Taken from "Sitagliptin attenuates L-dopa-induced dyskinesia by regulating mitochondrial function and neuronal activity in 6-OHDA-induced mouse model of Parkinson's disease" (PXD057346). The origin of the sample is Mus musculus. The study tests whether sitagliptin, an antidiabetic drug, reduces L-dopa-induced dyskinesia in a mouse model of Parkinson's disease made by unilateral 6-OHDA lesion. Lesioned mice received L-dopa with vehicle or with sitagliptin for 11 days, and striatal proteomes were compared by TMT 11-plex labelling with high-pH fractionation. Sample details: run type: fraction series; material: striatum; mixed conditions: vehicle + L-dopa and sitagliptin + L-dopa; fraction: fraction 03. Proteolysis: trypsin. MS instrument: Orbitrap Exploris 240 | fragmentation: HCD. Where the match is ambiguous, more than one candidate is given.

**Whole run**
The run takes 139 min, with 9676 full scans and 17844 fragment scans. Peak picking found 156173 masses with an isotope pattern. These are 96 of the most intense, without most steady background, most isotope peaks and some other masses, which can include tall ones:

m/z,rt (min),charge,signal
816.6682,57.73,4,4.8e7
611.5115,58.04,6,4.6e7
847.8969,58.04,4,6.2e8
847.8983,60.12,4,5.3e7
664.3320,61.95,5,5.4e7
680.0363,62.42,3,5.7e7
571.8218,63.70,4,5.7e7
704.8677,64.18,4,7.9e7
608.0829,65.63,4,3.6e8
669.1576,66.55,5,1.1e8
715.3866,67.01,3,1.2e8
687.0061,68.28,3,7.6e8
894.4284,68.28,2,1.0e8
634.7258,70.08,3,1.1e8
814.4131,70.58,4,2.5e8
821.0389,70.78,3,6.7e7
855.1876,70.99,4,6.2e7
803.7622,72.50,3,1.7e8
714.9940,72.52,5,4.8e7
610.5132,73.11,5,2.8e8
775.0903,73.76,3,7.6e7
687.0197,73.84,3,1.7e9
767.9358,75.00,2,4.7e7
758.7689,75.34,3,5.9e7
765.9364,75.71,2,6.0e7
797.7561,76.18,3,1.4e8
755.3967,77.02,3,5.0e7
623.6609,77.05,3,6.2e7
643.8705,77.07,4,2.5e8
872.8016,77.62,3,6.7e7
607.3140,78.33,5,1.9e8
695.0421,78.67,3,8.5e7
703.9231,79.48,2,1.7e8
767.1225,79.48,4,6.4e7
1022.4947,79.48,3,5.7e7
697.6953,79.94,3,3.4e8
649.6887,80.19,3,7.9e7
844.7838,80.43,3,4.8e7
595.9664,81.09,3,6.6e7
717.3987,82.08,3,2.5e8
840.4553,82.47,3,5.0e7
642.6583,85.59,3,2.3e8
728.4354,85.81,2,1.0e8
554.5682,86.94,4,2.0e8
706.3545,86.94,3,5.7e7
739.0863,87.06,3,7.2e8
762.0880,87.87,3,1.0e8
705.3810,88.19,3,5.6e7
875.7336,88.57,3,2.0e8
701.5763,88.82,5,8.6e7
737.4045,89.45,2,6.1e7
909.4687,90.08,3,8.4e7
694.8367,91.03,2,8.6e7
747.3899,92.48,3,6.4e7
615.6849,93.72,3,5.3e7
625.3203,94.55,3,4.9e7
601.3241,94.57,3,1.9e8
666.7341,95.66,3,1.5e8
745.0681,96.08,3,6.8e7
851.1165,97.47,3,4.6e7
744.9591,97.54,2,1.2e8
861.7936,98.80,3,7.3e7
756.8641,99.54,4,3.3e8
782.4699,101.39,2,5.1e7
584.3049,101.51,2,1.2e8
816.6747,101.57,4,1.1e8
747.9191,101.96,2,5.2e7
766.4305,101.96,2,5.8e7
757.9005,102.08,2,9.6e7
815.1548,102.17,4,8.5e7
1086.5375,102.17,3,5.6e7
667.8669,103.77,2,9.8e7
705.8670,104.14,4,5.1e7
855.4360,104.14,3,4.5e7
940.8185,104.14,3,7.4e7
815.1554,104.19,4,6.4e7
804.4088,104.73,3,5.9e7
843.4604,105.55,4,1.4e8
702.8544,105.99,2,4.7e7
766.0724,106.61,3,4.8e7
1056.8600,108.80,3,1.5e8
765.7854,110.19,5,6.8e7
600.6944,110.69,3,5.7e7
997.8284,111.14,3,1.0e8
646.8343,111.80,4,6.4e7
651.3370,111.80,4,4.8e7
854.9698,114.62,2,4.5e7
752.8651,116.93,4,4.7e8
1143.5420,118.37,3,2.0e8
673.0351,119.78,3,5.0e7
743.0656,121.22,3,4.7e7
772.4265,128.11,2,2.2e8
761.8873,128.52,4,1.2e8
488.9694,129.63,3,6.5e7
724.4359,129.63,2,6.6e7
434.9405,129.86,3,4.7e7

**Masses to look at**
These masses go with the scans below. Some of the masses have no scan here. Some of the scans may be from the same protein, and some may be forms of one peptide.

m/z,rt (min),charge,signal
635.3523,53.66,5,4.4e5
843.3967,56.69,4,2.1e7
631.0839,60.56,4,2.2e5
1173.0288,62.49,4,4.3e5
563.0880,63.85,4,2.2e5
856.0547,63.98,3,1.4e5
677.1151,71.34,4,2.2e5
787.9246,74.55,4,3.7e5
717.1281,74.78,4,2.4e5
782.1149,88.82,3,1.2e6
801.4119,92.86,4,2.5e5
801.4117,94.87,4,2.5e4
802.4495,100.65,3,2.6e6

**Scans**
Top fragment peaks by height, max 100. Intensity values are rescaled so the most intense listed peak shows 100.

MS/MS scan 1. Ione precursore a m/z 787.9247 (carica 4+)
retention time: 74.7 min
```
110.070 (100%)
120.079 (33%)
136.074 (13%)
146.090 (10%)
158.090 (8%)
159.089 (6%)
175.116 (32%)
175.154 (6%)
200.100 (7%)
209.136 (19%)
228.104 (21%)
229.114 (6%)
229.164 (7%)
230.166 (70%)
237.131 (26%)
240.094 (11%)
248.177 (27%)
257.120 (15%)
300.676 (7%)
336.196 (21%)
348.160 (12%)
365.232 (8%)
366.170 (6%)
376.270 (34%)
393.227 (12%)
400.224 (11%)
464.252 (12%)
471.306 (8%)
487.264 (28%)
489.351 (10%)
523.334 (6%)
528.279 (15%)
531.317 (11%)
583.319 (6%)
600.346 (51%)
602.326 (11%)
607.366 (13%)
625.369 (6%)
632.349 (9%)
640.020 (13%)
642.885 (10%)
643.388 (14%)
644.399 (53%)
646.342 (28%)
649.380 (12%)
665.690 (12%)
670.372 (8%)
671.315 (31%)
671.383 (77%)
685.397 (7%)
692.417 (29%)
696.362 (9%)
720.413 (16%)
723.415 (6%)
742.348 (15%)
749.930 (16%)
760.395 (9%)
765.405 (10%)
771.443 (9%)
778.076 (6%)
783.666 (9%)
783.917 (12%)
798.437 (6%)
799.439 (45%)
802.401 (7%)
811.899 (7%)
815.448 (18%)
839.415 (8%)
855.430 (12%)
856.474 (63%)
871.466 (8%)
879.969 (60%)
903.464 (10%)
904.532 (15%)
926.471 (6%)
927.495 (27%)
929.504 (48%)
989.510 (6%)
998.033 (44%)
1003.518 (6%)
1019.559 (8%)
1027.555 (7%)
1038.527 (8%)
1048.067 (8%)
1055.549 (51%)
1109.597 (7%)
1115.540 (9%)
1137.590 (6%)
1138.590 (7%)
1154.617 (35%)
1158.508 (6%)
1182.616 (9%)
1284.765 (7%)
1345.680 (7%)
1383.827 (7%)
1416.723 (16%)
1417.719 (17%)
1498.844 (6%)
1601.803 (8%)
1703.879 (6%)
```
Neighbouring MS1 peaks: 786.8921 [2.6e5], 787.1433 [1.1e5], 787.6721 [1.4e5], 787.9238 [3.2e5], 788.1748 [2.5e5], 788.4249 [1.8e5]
Peak assignments:
  175.116 y1
  531.317 y5
  644.399 y6
  856.474 y8
  607.366 y9^2
  1284.765 y10
  642.885 y10^2
  1383.827 y11
  692.417 y11^2
  1498.844 y12
  749.930 y12^2
  815.448 y13^2
  879.969 y14^2
  929.504 y15^2
  998.033 y16^2
  665.690 y16^3
  487.264 b2
  600.346 b3
  671.383 b4
  799.439 b5
  927.495 b6
  1055.549 b7
  1154.617 b8
  646.342 b9^2
  760.395 b11^2
  158.090 y1-NH3
  871.466 y14-NH3^2
  989.510 y16-NH3^2
  583.319 b3-NH3
  1038.527 b7-NH3
  1137.590 b8-NH3
  1138.590 b16-NH3^2
  643.388 a4
  771.443 a5
  1027.555 a7
  783.666 precursor-NH3^4
  200.100 internal AQ
  209.136 internal VH-CO
  229.114 internal VE
  237.131 internal VH
  257.120 internal QQ
  336.196 internal VHV
  348.160 internal HVE-H2O
  366.170 internal HVE
  464.252 internal QVHV
  110.070 immonium H
  230.166 intact tag
  783.917 precursor-NH3^4 M+1
Peptide candidates:
1. [+229.1629]-EQLAQQQVHVEMDVAK[+229.1629]PDLTAALR - 99%
Source protein: Glial fibrillary acidic protein (Gfap, P03995)

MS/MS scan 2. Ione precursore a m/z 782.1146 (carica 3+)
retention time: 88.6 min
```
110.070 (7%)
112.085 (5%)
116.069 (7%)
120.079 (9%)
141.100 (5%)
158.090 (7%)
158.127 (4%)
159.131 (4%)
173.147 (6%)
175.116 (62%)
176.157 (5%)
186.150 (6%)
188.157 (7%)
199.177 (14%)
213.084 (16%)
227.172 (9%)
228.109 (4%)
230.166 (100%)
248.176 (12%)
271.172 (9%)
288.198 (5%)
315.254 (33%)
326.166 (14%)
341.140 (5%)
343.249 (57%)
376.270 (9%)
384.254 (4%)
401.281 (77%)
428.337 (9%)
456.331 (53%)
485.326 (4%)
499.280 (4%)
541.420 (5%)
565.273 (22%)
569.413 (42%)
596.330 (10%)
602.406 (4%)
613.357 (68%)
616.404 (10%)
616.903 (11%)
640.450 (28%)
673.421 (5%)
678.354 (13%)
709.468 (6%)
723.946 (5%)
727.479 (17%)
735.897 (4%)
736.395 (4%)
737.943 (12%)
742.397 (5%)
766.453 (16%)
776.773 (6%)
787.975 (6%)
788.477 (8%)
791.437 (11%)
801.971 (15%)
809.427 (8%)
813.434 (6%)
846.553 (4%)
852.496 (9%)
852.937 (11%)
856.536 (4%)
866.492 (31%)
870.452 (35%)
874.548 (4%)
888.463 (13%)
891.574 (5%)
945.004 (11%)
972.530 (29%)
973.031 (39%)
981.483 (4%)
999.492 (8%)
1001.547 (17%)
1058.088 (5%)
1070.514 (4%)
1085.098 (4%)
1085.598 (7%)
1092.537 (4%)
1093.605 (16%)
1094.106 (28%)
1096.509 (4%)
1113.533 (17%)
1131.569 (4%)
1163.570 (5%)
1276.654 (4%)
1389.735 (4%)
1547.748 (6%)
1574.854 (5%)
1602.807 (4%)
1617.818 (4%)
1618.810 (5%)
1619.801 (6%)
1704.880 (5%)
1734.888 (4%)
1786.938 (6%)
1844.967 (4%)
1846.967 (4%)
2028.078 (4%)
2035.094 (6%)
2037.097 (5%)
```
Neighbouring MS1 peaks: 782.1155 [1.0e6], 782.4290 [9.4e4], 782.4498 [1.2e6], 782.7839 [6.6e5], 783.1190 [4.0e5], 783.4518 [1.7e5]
Peak assignments:
  175.116 y1
  288.198 y2
  401.281 y3
  613.357 y5
  742.397 y6
  813.434 y7
  870.452 y8
  999.492 y9
  1113.533 y10
  735.897 y11^2
  809.427 y12^2
  1704.880 y13
  852.937 y13^2
  888.463 y14^2
  945.004 y15^2
  1001.547 y16^2
  343.249 b1
  456.331 b2
  569.413 b3
  640.450 b4
  727.479 b5
  874.548 b6
  616.404 b7^2
  673.421 b8^2
  737.943 b9^2
  766.453 b10^2
  801.971 b11^2
  866.492 b12^2
  972.530 b14^2
  158.090 y1-NH3
  271.172 y2-NH3
  384.254 y3-NH3
  499.280 y4-NH3
  596.330 y5-NH3
  981.483 y9-H2O
  1096.509 y10-NH3
  709.468 b5-H2O
  856.536 b6-H2O
  315.254 a1
  428.337 a2
  541.420 a3
  846.553 a6
  199.177 internal LL-CO
  213.084 internal PD
  227.172 internal LL
  326.166 internal PDL
  112.085 immonium R-NH3
  120.079 immonium F
  230.166 intact tag
  616.903 b7^2 M+1
  736.395 y11^2 M+1
  973.031 b14^2 M+1
Peptide candidates:
1. [+229.1629]-LLLASFK[+229.1629]NEGAEPDLIR - 99%
Source protein: Syntaxin-8 (Stx8, O88983)

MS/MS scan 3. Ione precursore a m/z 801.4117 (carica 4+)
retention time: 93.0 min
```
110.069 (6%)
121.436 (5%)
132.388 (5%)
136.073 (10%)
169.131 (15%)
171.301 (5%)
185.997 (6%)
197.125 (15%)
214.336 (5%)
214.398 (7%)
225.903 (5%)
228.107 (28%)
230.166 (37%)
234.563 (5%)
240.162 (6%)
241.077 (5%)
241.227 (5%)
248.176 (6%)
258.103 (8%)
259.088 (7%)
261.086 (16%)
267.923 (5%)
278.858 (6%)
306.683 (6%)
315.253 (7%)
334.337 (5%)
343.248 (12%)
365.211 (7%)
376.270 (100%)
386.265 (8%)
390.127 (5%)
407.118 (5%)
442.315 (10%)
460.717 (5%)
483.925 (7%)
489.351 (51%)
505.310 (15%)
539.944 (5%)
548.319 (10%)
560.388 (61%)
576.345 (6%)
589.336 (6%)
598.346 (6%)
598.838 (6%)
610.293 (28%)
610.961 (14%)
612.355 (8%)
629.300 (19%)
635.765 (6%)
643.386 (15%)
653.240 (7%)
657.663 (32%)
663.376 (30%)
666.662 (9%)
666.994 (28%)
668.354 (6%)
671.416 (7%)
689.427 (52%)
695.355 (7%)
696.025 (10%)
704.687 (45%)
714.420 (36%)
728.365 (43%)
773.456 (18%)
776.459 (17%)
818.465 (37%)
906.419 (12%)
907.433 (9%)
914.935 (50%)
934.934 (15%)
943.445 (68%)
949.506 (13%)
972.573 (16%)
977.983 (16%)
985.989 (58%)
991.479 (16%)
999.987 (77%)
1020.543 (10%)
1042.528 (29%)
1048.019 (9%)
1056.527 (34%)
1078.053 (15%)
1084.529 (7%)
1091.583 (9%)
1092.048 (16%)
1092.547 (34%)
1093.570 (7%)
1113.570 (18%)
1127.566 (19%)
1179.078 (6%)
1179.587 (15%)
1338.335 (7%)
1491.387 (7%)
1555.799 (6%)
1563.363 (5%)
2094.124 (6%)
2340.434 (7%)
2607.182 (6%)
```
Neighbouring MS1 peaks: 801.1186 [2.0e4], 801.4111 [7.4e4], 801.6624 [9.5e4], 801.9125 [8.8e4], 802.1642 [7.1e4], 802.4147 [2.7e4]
Peak assignments:
  376.270 y1
  489.351 y2
  560.388 y3
  689.427 y4
  818.465 y5
  949.506 y6
  1020.543 y7
  1091.583 y8
  907.433 y24^3
  386.265 b1
  612.355 b3
  306.683 b3^2
  914.935 b15^2
  610.293 b15^3
  943.445 b16^2
  629.300 b16^3
  999.987 b17^2
  666.994 b17^3
  1056.527 b18^2
  704.687 b18^3
  1092.048 b19^2
  728.365 b19^3
  1127.566 b20^2
  671.416 y4-H2O
  906.419 b15-NH3^2
  934.934 b16-NH3^2
  991.479 b17-NH3^2
  1048.019 b18-NH3^2
  241.077 internal EE-H2O
  259.088 internal EE
  261.086 internal ME
  390.127 internal MEE
  230.166 intact tag
  1092.547 b19^2 M+1
Peptide candidates:
1. [+229.1629]-RPEC[+57.0215]FGPALRGEGGN[+0.9840]GLLAAMEEAIK[+229.1629] - 75%
Source protein: Ryanodine receptor 2 (Ryr2, E9Q401), if the peptide is right

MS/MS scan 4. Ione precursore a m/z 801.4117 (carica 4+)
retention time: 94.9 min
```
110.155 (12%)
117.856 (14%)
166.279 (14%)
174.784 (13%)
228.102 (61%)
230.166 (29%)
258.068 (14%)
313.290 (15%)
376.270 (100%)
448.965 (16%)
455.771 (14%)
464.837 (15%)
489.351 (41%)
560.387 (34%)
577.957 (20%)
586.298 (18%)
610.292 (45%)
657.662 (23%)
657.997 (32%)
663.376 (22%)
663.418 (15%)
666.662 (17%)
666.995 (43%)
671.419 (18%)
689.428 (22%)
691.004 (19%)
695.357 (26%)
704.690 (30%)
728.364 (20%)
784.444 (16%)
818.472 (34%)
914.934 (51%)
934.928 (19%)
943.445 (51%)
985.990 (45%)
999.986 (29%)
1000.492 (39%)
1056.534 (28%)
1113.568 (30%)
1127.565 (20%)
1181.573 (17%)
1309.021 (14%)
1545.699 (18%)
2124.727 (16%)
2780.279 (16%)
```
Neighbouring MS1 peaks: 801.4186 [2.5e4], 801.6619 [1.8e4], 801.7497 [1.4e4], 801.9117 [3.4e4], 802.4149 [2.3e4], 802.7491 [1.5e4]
Peak assignments:
  376.270 y1
  489.351 y2
  560.387 y3
  689.428 y4
  818.472 y5
  914.934 b15^2
  610.292 b15^3
  943.445 b16^2
  999.986 b17^2
  666.995 b17^3
  1056.534 b18^2
  704.690 b18^3
  728.364 b19^3
  1127.565 b20^2
  671.419 y4-H2O
  934.928 b16-NH3^2
  230.166 intact tag
  1000.492 b17^2 M+1
Peptide candidates:
1. [+229.1629]-RPEC[+57.0215]FGPALRGEGGN[+0.9840]GLLAAMEEAIK[+229.1629] - 75%
Source protein: Ryanodine receptor 2 (Ryr2, E9Q401), if the peptide is right

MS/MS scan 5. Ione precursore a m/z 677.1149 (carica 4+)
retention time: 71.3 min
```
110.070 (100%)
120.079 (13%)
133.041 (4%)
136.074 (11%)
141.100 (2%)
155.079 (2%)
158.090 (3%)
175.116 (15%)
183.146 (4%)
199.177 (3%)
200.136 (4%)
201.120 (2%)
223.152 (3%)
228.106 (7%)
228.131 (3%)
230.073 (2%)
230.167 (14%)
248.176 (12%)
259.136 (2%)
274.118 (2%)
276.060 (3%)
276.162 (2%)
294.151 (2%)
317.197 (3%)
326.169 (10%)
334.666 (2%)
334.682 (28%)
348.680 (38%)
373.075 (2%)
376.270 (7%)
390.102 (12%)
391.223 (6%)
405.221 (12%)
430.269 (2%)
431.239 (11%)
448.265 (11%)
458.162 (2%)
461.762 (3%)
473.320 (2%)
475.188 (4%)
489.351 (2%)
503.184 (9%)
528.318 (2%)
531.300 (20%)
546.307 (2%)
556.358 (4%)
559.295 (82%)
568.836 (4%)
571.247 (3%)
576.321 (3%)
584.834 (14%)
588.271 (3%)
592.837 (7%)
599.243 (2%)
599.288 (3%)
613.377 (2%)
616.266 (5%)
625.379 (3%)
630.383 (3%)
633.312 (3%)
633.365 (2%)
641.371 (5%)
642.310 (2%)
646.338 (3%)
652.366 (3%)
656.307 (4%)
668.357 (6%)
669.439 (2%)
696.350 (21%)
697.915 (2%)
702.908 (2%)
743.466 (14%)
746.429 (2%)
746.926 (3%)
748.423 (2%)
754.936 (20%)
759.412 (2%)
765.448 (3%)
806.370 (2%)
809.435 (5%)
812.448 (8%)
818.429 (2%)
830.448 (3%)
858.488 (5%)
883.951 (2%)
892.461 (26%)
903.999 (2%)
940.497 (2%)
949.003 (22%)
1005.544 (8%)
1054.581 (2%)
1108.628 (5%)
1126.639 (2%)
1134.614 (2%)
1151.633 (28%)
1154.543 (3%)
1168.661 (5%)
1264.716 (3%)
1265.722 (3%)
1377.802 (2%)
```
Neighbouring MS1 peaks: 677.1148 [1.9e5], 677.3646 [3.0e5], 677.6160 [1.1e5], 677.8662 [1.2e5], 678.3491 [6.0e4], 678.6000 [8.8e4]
Peak assignments:
  175.116 y1
  276.162 y2
  630.383 y5
  743.466 y6
  858.488 y7
  1168.661 y10
  584.834 y10^2
  641.371 y11^2
  697.915 y12^2
  754.936 y13^2
  812.448 y14^2
  892.461 y15^2
  949.003 y16^2
  1005.544 y17^2
  317.197 b1
  431.239 b2
  559.295 b3
  696.350 b4
  348.680 b4^2
  809.435 b5
  405.221 b5^2
  461.762 b6^2
  599.288 b8^2
  656.307 b9^2
  158.090 y1-NH3
  259.136 y2-NH3
  1054.581 y9-NH3
  576.321 y10-NH3^2
  1264.716 y11-NH3
  1377.802 y12-NH3
  746.429 y13-NH3^2
  883.951 y15-NH3^2
  940.497 y16-NH3^2
  531.300 a3
  668.357 a4
  155.079 internal PG
  200.136 internal NL-CO
  228.131 internal NL
  230.073 internal DN
  274.118 internal IC[+57.0215]
  276.060 internal C[+57.0215]D
  390.102 internal C[+57.0215]DN
  503.184 internal IC[+57.0215]DN
  652.366 internal PGRDLL
  110.070 immonium H
  133.041 immonium C(cam)
  230.167 intact tag
  746.926 y13-NH3^2 M+1
  1265.722 y11-NH3 M+1
Peptide candidates:
1. [+229.1629]-SNQHLIC[+57.0215]DNLLPGRDLLLQTR - 99%
Source protein: Ryanodine receptor 2 (Ryr2, E9Q401)

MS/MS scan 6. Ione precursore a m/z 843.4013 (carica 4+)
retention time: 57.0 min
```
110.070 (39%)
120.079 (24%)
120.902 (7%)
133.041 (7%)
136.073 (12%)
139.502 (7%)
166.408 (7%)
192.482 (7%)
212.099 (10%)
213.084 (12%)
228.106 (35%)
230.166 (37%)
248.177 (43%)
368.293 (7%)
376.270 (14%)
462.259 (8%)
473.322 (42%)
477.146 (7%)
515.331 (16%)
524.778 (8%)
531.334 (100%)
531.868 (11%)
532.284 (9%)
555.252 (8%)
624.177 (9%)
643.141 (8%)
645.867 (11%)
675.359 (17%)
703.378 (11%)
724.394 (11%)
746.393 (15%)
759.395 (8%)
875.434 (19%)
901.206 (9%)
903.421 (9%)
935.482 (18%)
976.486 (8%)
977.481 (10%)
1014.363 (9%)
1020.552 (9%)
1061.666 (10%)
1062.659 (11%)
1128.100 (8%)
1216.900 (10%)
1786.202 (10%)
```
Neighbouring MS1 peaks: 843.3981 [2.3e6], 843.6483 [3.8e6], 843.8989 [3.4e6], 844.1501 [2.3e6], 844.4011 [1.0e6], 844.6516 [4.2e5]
Peak assignments:
  376.270 y1
  473.322 y2
  1061.666 y7
  531.334 y7^2
  645.867 y9^2
  703.378 y10^2
  515.331 b3
  675.359 b4
  746.393 b5
  875.434 b6
  976.486 b7
  212.099 internal NP
  213.084 internal PD
  110.070 immonium H
  120.079 immonium F
  133.041 immonium C(cam)
  230.166 intact tag
  977.481 b7 M+1
Peptide candidates:
1. [+229.1629]-VSVC[+57.0215]AETFNPDEEEEDNDPRVVHPK[+229.1629] - 90%
Source protein: cAMP-dependent protein kinase type II-alpha regulatory subunit (Prkar2a, P12367)

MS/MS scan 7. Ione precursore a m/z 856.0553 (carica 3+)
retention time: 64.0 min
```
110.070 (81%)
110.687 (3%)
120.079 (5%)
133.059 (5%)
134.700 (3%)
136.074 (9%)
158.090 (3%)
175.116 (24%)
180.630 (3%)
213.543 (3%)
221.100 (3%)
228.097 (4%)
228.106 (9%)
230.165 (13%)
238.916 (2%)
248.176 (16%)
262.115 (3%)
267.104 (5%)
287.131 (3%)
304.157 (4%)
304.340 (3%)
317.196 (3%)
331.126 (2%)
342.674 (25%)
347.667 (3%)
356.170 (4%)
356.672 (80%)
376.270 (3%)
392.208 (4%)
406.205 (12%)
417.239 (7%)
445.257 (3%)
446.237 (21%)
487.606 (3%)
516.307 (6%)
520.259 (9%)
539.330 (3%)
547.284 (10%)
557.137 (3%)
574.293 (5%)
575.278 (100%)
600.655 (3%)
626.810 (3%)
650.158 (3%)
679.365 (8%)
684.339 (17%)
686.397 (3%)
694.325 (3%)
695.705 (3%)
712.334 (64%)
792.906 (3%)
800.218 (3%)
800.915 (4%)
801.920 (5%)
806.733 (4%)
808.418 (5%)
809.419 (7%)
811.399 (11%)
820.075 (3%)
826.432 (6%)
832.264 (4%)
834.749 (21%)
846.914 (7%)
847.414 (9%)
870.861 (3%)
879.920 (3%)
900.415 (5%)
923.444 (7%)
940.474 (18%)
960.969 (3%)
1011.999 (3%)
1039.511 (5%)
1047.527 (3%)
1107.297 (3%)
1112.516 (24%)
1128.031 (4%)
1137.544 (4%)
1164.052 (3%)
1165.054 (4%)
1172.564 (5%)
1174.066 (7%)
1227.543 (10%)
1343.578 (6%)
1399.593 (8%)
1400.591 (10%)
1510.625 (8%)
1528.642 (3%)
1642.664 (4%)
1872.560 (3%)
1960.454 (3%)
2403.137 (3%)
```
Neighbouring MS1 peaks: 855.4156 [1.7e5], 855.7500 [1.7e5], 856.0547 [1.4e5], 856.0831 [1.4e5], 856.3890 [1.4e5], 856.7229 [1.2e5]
Peak assignments:
  175.116 y1
  304.157 y2
  417.239 y3
  516.307 y4
  679.365 y5
  826.432 y6
  940.474 y7
  1112.516 y9
  1227.543 y10
  1399.593 y12
  1642.664 y14
  446.237 b2
  575.278 b3
  712.334 b4
  356.672 b4^2
  811.399 b5
  406.205 b5^2
  1039.511 b7
  520.259 b7^2
  870.861 b14^2
  158.090 y1-NH3
  287.131 y2-NH3
  808.418 y6-H2O
  923.444 y7-NH3
  1510.625 y13-NH3
  694.325 b4-H2O
  347.667 b4-H2O^2
  547.284 a3
  684.339 a4
  262.115 internal NF
  267.104 internal EH
  110.070 immonium H
  120.079 immonium F
  136.074 immonium Y
  230.165 intact tag
  1400.591 y12 M+1
Peptide candidates:
1. [+229.1629]-TDEHVIDQGDDGDNFYVIER - 99%
Source protein: cAMP-dependent protein kinase type II-alpha regulatory subunit (Prkar2a, P12367)

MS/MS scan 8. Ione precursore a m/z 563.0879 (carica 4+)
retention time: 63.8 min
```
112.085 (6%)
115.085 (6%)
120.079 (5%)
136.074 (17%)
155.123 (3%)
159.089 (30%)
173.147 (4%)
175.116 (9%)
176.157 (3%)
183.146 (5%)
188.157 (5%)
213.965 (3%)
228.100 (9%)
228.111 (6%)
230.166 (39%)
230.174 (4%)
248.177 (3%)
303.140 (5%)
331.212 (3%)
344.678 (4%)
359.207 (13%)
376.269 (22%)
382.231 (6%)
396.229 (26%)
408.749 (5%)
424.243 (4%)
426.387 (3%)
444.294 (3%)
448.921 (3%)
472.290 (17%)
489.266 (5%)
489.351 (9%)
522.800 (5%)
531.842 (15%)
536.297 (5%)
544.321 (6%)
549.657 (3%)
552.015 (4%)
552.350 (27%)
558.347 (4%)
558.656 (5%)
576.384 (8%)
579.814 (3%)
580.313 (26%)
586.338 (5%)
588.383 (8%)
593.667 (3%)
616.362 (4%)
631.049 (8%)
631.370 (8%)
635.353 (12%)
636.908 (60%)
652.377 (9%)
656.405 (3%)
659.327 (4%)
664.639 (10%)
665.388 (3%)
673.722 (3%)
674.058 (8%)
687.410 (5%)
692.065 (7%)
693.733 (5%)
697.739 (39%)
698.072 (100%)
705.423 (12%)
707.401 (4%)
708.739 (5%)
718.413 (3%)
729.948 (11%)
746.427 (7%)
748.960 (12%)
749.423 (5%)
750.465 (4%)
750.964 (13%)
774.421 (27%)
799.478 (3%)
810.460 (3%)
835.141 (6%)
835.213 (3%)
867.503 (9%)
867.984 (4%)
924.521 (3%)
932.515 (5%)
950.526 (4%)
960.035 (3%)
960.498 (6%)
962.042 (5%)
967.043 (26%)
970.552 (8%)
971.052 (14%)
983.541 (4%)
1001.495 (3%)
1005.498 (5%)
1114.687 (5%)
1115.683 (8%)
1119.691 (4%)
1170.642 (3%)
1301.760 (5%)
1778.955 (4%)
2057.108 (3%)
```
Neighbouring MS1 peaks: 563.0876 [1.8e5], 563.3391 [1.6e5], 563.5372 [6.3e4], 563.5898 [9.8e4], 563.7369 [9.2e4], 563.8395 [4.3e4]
Peak assignments:
  376.269 y1
  489.351 y2
  576.384 y3
  705.423 y4
  531.842 y5^2
  588.383 y6^2
  636.908 y7^2
  729.948 y8^2
  631.049 y11^3
  359.207 b1
  472.290 b2
  635.353 b3
  396.229 b4^2
  489.266 b5^2
  558.656 b9^3
  687.410 y4-H2O
  799.478 y9-NH3^2
  774.421 b4-NH3
  960.498 b5-NH3
  1170.642 b7-NH3
  331.212 a1
  444.294 a2
  112.085 immonium R-NH3
  136.074 immonium Y
  159.089 immonium W
  230.166 intact tag
Peptide candidates:
1. [+229.1629]-EIYRWPIK[+229.1629]ESLK[+229.1629] - 99%
Source protein: Ryanodine receptor 2 (Ryr2, E9Q401) (or a close relative)

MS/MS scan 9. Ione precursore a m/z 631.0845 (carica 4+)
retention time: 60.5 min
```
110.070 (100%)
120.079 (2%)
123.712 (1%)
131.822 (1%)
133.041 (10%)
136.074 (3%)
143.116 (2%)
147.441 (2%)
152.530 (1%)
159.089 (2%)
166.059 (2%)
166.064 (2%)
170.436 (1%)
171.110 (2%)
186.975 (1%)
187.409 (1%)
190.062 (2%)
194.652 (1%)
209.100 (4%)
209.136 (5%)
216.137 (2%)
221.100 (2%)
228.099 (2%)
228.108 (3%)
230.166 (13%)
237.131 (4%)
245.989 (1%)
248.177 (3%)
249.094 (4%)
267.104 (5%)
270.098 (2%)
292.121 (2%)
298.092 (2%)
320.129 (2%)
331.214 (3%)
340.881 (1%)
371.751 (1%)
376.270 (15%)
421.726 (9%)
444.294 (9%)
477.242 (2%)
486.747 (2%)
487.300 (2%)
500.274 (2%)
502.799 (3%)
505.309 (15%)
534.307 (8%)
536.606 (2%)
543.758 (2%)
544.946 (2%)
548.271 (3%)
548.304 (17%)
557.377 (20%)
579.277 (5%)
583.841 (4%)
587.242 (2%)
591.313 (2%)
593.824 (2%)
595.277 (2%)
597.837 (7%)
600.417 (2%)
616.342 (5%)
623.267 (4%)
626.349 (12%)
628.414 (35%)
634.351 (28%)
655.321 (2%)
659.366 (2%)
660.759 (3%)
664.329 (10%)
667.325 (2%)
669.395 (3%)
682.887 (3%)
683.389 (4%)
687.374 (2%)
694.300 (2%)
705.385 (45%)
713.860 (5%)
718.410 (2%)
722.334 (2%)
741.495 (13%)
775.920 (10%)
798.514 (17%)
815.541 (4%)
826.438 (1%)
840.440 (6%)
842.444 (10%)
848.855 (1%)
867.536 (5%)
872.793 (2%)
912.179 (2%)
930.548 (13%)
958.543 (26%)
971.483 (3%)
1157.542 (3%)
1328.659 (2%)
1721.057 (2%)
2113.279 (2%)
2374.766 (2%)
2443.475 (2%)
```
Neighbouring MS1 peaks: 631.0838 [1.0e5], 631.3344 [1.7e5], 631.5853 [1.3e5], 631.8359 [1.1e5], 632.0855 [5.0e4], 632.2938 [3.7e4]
Peak assignments:
  376.270 y1
  505.309 y2
  634.351 y3
  705.385 y4
  842.444 y5
  421.726 y5^2
  971.483 y6
  543.758 y7^2
  1157.542 y8
  579.277 y8^2
  664.329 y10^2
  713.860 y11^2
  331.214 b1
  444.294 b2
  557.377 b3
  628.414 b4
  741.495 b5
  798.514 b6
  958.543 b7
  548.304 b8^2
  597.837 b9^2
  626.349 b10^2
  682.887 b11^2
  718.410 b12^2
  775.920 b13^2
  840.440 b14^2
  487.300 y2-H2O
  616.342 y3-H2O
  687.374 y4-H2O
  477.242 y6-H2O^2
  655.321 y10-H2O^2
  600.417 a4
  930.548 a7
  143.116 internal LG-CO
  171.110 internal LG
  209.100 internal HA
  209.136 internal HV-CO
  237.131 internal HV
  249.094 internal EH-H2O
  267.104 internal EH
  270.098 internal C[+57.0215]H-CO
  298.092 internal C[+57.0215]H
  110.070 immonium H
  133.041 immonium C(cam)
  230.166 intact tag
  683.389 b11^2 M+1
Peptide candidates:
1. [+229.1629]-TLLALGC[+57.0215]HVGIADEHAEEK[+229.1629] - 99%
Source protein: Ryanodine receptor 2 (Ryr2, E9Q401)

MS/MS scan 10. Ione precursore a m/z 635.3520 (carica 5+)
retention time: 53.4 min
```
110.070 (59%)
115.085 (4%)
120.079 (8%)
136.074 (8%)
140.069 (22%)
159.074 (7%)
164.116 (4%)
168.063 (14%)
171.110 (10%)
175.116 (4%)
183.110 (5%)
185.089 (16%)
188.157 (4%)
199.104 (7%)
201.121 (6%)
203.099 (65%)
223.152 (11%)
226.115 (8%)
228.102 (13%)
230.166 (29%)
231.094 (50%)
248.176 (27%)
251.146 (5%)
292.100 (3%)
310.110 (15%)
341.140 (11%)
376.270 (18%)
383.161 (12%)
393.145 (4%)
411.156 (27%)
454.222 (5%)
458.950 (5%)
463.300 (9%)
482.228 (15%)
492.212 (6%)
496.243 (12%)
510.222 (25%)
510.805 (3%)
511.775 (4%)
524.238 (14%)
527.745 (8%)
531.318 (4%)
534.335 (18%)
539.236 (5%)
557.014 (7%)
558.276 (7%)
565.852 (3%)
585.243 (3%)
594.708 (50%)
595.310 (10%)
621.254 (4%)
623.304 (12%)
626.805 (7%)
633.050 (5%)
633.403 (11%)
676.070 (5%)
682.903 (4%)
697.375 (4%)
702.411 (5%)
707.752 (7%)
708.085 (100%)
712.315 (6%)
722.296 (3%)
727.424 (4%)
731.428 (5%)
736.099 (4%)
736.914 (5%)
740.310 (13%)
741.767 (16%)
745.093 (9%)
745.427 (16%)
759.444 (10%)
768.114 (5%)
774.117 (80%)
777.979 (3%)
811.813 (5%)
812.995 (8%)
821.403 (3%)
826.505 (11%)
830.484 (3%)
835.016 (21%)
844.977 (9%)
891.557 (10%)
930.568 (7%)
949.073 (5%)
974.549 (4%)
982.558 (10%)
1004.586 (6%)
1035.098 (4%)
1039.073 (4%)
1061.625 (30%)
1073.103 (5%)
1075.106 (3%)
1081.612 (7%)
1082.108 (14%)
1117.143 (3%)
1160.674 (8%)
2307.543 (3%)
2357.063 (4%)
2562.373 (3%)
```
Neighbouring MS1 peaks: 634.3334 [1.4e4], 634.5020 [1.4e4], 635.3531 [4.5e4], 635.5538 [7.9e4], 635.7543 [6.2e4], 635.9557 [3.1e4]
Peak assignments:
  376.270 y1
  463.300 y2
  534.335 y3
  633.403 y4
  930.568 y7
  835.016 y11^2
  557.014 y11^3
  891.557 y12^2
  594.708 y12^3
  949.073 y13^2
  633.050 y13^3
  1061.625 y15^2
  708.085 y15^3
  741.767 y16^3
  1160.674 y17^2
  774.117 y17^3
  811.813 y18^3
  231.094 b2
  740.310 b7
  223.152 y2-H2O^2
  777.979 y10-NH3^2
  826.505 y11-NH3^2
  1004.586 y14-NH3^2
  585.243 b6-H2O
  722.296 b7-H2O
  203.099 a2
  712.315 a7
  159.074 internal TG
  171.110 internal VA
  183.110 internal VT-H2O
  185.089 internal PS
  199.104 internal PT
  201.121 internal VT
  226.115 internal PQ
  251.146 internal HI
  310.110 internal GDH
  341.140 internal PQD
  411.156 internal TGDH
  454.222 internal PQDL
  539.236 internal PTPQD
  110.070 immonium H
  230.166 intact tag
Peptide candidates:
1. TEVTGDHIPTPQDLPQRK[+229.1629]PSLVASK[+229.1629] - 99%
Source protein: cAMP-regulated phosphoprotein 19 (Arpp19, P56212)

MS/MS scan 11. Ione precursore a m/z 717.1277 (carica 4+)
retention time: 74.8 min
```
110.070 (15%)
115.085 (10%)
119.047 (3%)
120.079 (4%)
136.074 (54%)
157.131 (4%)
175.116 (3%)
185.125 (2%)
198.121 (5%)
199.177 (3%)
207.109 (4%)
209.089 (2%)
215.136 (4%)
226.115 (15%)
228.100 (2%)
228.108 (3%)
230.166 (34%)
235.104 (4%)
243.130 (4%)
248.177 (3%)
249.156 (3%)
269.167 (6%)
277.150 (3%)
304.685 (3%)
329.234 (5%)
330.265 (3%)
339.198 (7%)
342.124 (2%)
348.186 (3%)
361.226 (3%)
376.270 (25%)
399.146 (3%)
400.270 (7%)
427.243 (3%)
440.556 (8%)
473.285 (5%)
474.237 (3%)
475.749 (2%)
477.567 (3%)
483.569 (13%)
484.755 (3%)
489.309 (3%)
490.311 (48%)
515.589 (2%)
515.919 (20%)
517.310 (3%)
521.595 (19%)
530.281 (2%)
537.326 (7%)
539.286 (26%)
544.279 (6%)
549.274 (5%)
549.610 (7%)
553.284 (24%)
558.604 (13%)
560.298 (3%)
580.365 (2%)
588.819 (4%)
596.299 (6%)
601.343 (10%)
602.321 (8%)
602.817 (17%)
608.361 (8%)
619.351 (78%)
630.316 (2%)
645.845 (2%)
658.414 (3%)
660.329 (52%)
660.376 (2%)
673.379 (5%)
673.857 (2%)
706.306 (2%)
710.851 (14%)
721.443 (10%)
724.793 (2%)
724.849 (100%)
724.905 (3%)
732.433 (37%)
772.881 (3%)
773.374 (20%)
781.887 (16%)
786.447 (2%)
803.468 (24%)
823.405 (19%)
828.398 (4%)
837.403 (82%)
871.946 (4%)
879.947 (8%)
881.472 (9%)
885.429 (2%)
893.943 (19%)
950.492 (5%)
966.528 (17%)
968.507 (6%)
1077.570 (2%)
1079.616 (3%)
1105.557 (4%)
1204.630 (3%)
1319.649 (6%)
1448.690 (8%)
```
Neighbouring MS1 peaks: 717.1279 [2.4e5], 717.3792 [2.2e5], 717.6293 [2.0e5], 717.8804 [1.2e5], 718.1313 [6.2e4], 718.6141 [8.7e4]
Peak assignments:
  376.270 y1
  490.311 y2
  619.351 y3
  732.433 y4
  803.468 y5
  966.528 y6
  1079.616 y7
  329.234 b1
  400.270 b2
  537.326 b3
  269.167 b3^2
  608.361 b4
  304.685 b4^2
  721.443 b5
  361.226 b5^2
  881.472 b6
  968.507 b7
  484.755 b7^2
  1105.557 b8
  553.284 b8^2
  1204.630 b9
  602.817 b9^2
  1319.649 b10
  660.329 b10^2
  440.556 b10^3
  1448.690 b11
  724.849 b11^2
  483.569 b11^3
  773.374 b12^2
  515.919 b12^3
  837.403 b13^2
  558.604 b13^3
  893.943 b14^2
  596.299 b14^3
  950.492 b15^2
  473.285 y2-NH3
  601.343 y3-H2O
  602.321 y3-NH3
  786.447 y5-NH3
  475.749 b7-H2O^2
  544.279 b8-H2O^2
  828.398 b13-H2O^2
  885.429 b14-NH3^2
  580.365 a4
  1077.570 a8
  157.131 internal AL-CO
  185.125 internal AL
  198.121 internal PQ-CO
  207.109 internal YA-CO
  215.136 internal IE-CO
  226.115 internal PQ
  235.104 internal YA
  243.130 internal IE
  249.156 internal LY-CO
  277.150 internal LY
  339.198 internal PQL
  342.124 internal DEP
  348.186 internal LYA
  110.070 immonium H
  136.074 immonium Y
  230.166 intact tag
Peptide candidates:
1. [+229.1629]-VAHALC[+57.0215]SHVDEPQLLYAIENK[+229.1629] - 99%
Source protein: Ryanodine receptor 2 (Ryr2, E9Q401)

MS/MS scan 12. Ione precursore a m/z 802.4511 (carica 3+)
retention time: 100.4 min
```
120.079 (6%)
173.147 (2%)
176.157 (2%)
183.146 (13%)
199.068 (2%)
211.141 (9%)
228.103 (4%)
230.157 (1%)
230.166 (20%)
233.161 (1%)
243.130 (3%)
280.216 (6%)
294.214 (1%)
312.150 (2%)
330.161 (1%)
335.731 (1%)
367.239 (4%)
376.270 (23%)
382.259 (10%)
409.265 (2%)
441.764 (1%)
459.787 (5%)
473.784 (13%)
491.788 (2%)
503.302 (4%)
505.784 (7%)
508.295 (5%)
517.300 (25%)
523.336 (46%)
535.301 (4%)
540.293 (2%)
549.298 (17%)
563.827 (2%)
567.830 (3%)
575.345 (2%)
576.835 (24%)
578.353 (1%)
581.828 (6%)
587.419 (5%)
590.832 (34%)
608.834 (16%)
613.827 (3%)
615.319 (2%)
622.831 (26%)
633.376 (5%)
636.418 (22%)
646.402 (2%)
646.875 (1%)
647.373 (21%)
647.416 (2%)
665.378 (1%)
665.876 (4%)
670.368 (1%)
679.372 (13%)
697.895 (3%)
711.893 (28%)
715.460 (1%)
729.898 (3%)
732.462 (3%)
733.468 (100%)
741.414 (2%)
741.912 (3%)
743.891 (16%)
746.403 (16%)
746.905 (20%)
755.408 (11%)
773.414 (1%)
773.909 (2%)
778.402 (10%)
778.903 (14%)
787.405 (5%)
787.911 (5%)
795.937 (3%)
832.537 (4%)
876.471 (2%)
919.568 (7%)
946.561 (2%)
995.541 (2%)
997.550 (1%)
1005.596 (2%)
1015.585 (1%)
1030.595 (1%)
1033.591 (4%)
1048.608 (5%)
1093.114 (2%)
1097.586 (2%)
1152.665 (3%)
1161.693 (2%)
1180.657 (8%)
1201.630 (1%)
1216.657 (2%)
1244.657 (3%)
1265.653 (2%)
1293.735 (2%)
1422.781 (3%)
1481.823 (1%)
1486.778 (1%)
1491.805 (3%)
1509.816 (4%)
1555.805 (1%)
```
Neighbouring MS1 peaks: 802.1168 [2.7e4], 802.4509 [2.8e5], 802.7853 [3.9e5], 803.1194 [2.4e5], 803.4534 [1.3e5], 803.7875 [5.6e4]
Peak assignments:
  376.270 y1
  523.336 y2
  636.418 y3
  733.468 y4
  367.239 y4^2
  832.537 y5
  919.568 y6
  1048.608 y7
  1161.693 y8
  587.419 b1
  294.214 b1^2
  505.784 b4^2
  1097.586 b5
  549.298 b5^2
  1244.657 b6
  622.831 b6^2
  679.372 b7^2
  1486.778 b8
  743.891 b8^2
  787.405 b9^2
  715.460 y4-H2O
  1030.595 y7-H2O
  946.561 b4-CH4SO
  1033.591 b5-CH4SO
  540.293 b5-H2O^2
  1180.657 b6-CH4SO
  613.827 b6-H2O^2
  1293.735 b7-CH4SO
  670.368 b7-H2O^2
  1422.781 b8-CH4SO
  1509.816 b9-CH4SO
  1555.805 b9-H2O
  778.402 b9-H2O^2
  1216.657 a6
  183.146 internal PL-CO
  211.141 internal PL
  243.130 internal IE
  312.150 internal IES-H2O
  330.161 internal IES
  120.079 immonium F
  230.166 intact tag
  778.903 b9-H2O^2 M+1
  787.911 b9^2 M+1
Peptide candidates:
1. [+229.1629]-K[+229.1629]M[+15.9949]FESFIESVPLFK[+229.1629] - 99%
Source protein: cAMP-dependent protein kinase type II-alpha regulatory subunit (Prkar2a, P12367)

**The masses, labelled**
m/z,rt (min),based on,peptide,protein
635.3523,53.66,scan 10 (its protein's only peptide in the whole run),TEVTGDHIPTPQDLPQRK[+229.1629]PSLVASK[+229.1629],Arpp19 (rests on one peptide)
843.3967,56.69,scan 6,[+229.1629]-VSVC[+57.0215]AETFNPDEEEEDNDPRVVHPK[+229.1629],Prkar2a
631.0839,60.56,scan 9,[+229.1629]-TLLALGC[+57.0215]HVGIADEHAEEK[+229.1629],Ryr2
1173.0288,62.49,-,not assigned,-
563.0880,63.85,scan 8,[+229.1629]-EIYRWPIK[+229.1629]ESLK[+229.1629],Ryr2 (or a close relative)
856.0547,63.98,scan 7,[+229.1629]-TDEHVIDQGDDGDNFYVIER,Prkar2a
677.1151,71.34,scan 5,[+229.1629]-SNQHLIC[+57.0215]DNLLPGRDLLLQTR,Ryr2
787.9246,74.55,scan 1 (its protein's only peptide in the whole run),[+229.1629]-EQLAQQQVHVEMDVAK[+229.1629]PDLTAALR,Gfap (rests on one peptide)
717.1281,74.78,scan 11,[+229.1629]-VAHALC[+57.0215]SHVDEPQLLYAIENK[+229.1629],Ryr2
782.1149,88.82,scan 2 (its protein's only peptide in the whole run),[+229.1629]-LLLASFK[+229.1629]NEGAEPDLIR,Stx8 (rests on one peptide)
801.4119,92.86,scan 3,[+229.1629]-RPEC[+57.0215]FGPALRGEGGN[+0.9840]GLLAAMEEAIK[+229.1629] (uncertain),"Ryr2, if the peptide is right"
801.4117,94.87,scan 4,[+229.1629]-RPEC[+57.0215]FGPALRGEGGN[+0.9840]GLLAAMEEAIK[+229.1629] (uncertain),"Ryr2, if the peptide is right"
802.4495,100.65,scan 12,[+229.1629]-K[+229.1629]M[+15.9949]FESFIESVPLFK[+229.1629],Prkar2a

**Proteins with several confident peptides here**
- Scans 5, 8, 9 and 11: 4 peptides of Ryanodine receptor 2 (Ryr2, E9Q401). These scans cover residues 627-647, 942-960, 1673-1693 and 2768-2779 of its 4966 residues. 1 of the peptides could also come from a close relative. Scans 3 and 4 may belong here too.
- Scans 6, 7 and 12: 3 peptides of cAMP-dependent protein kinase type II-alpha regulatory subunit (Prkar2a, P12367). These scans cover residues 95-119, 159-178 and 247-260 of its 401 residues.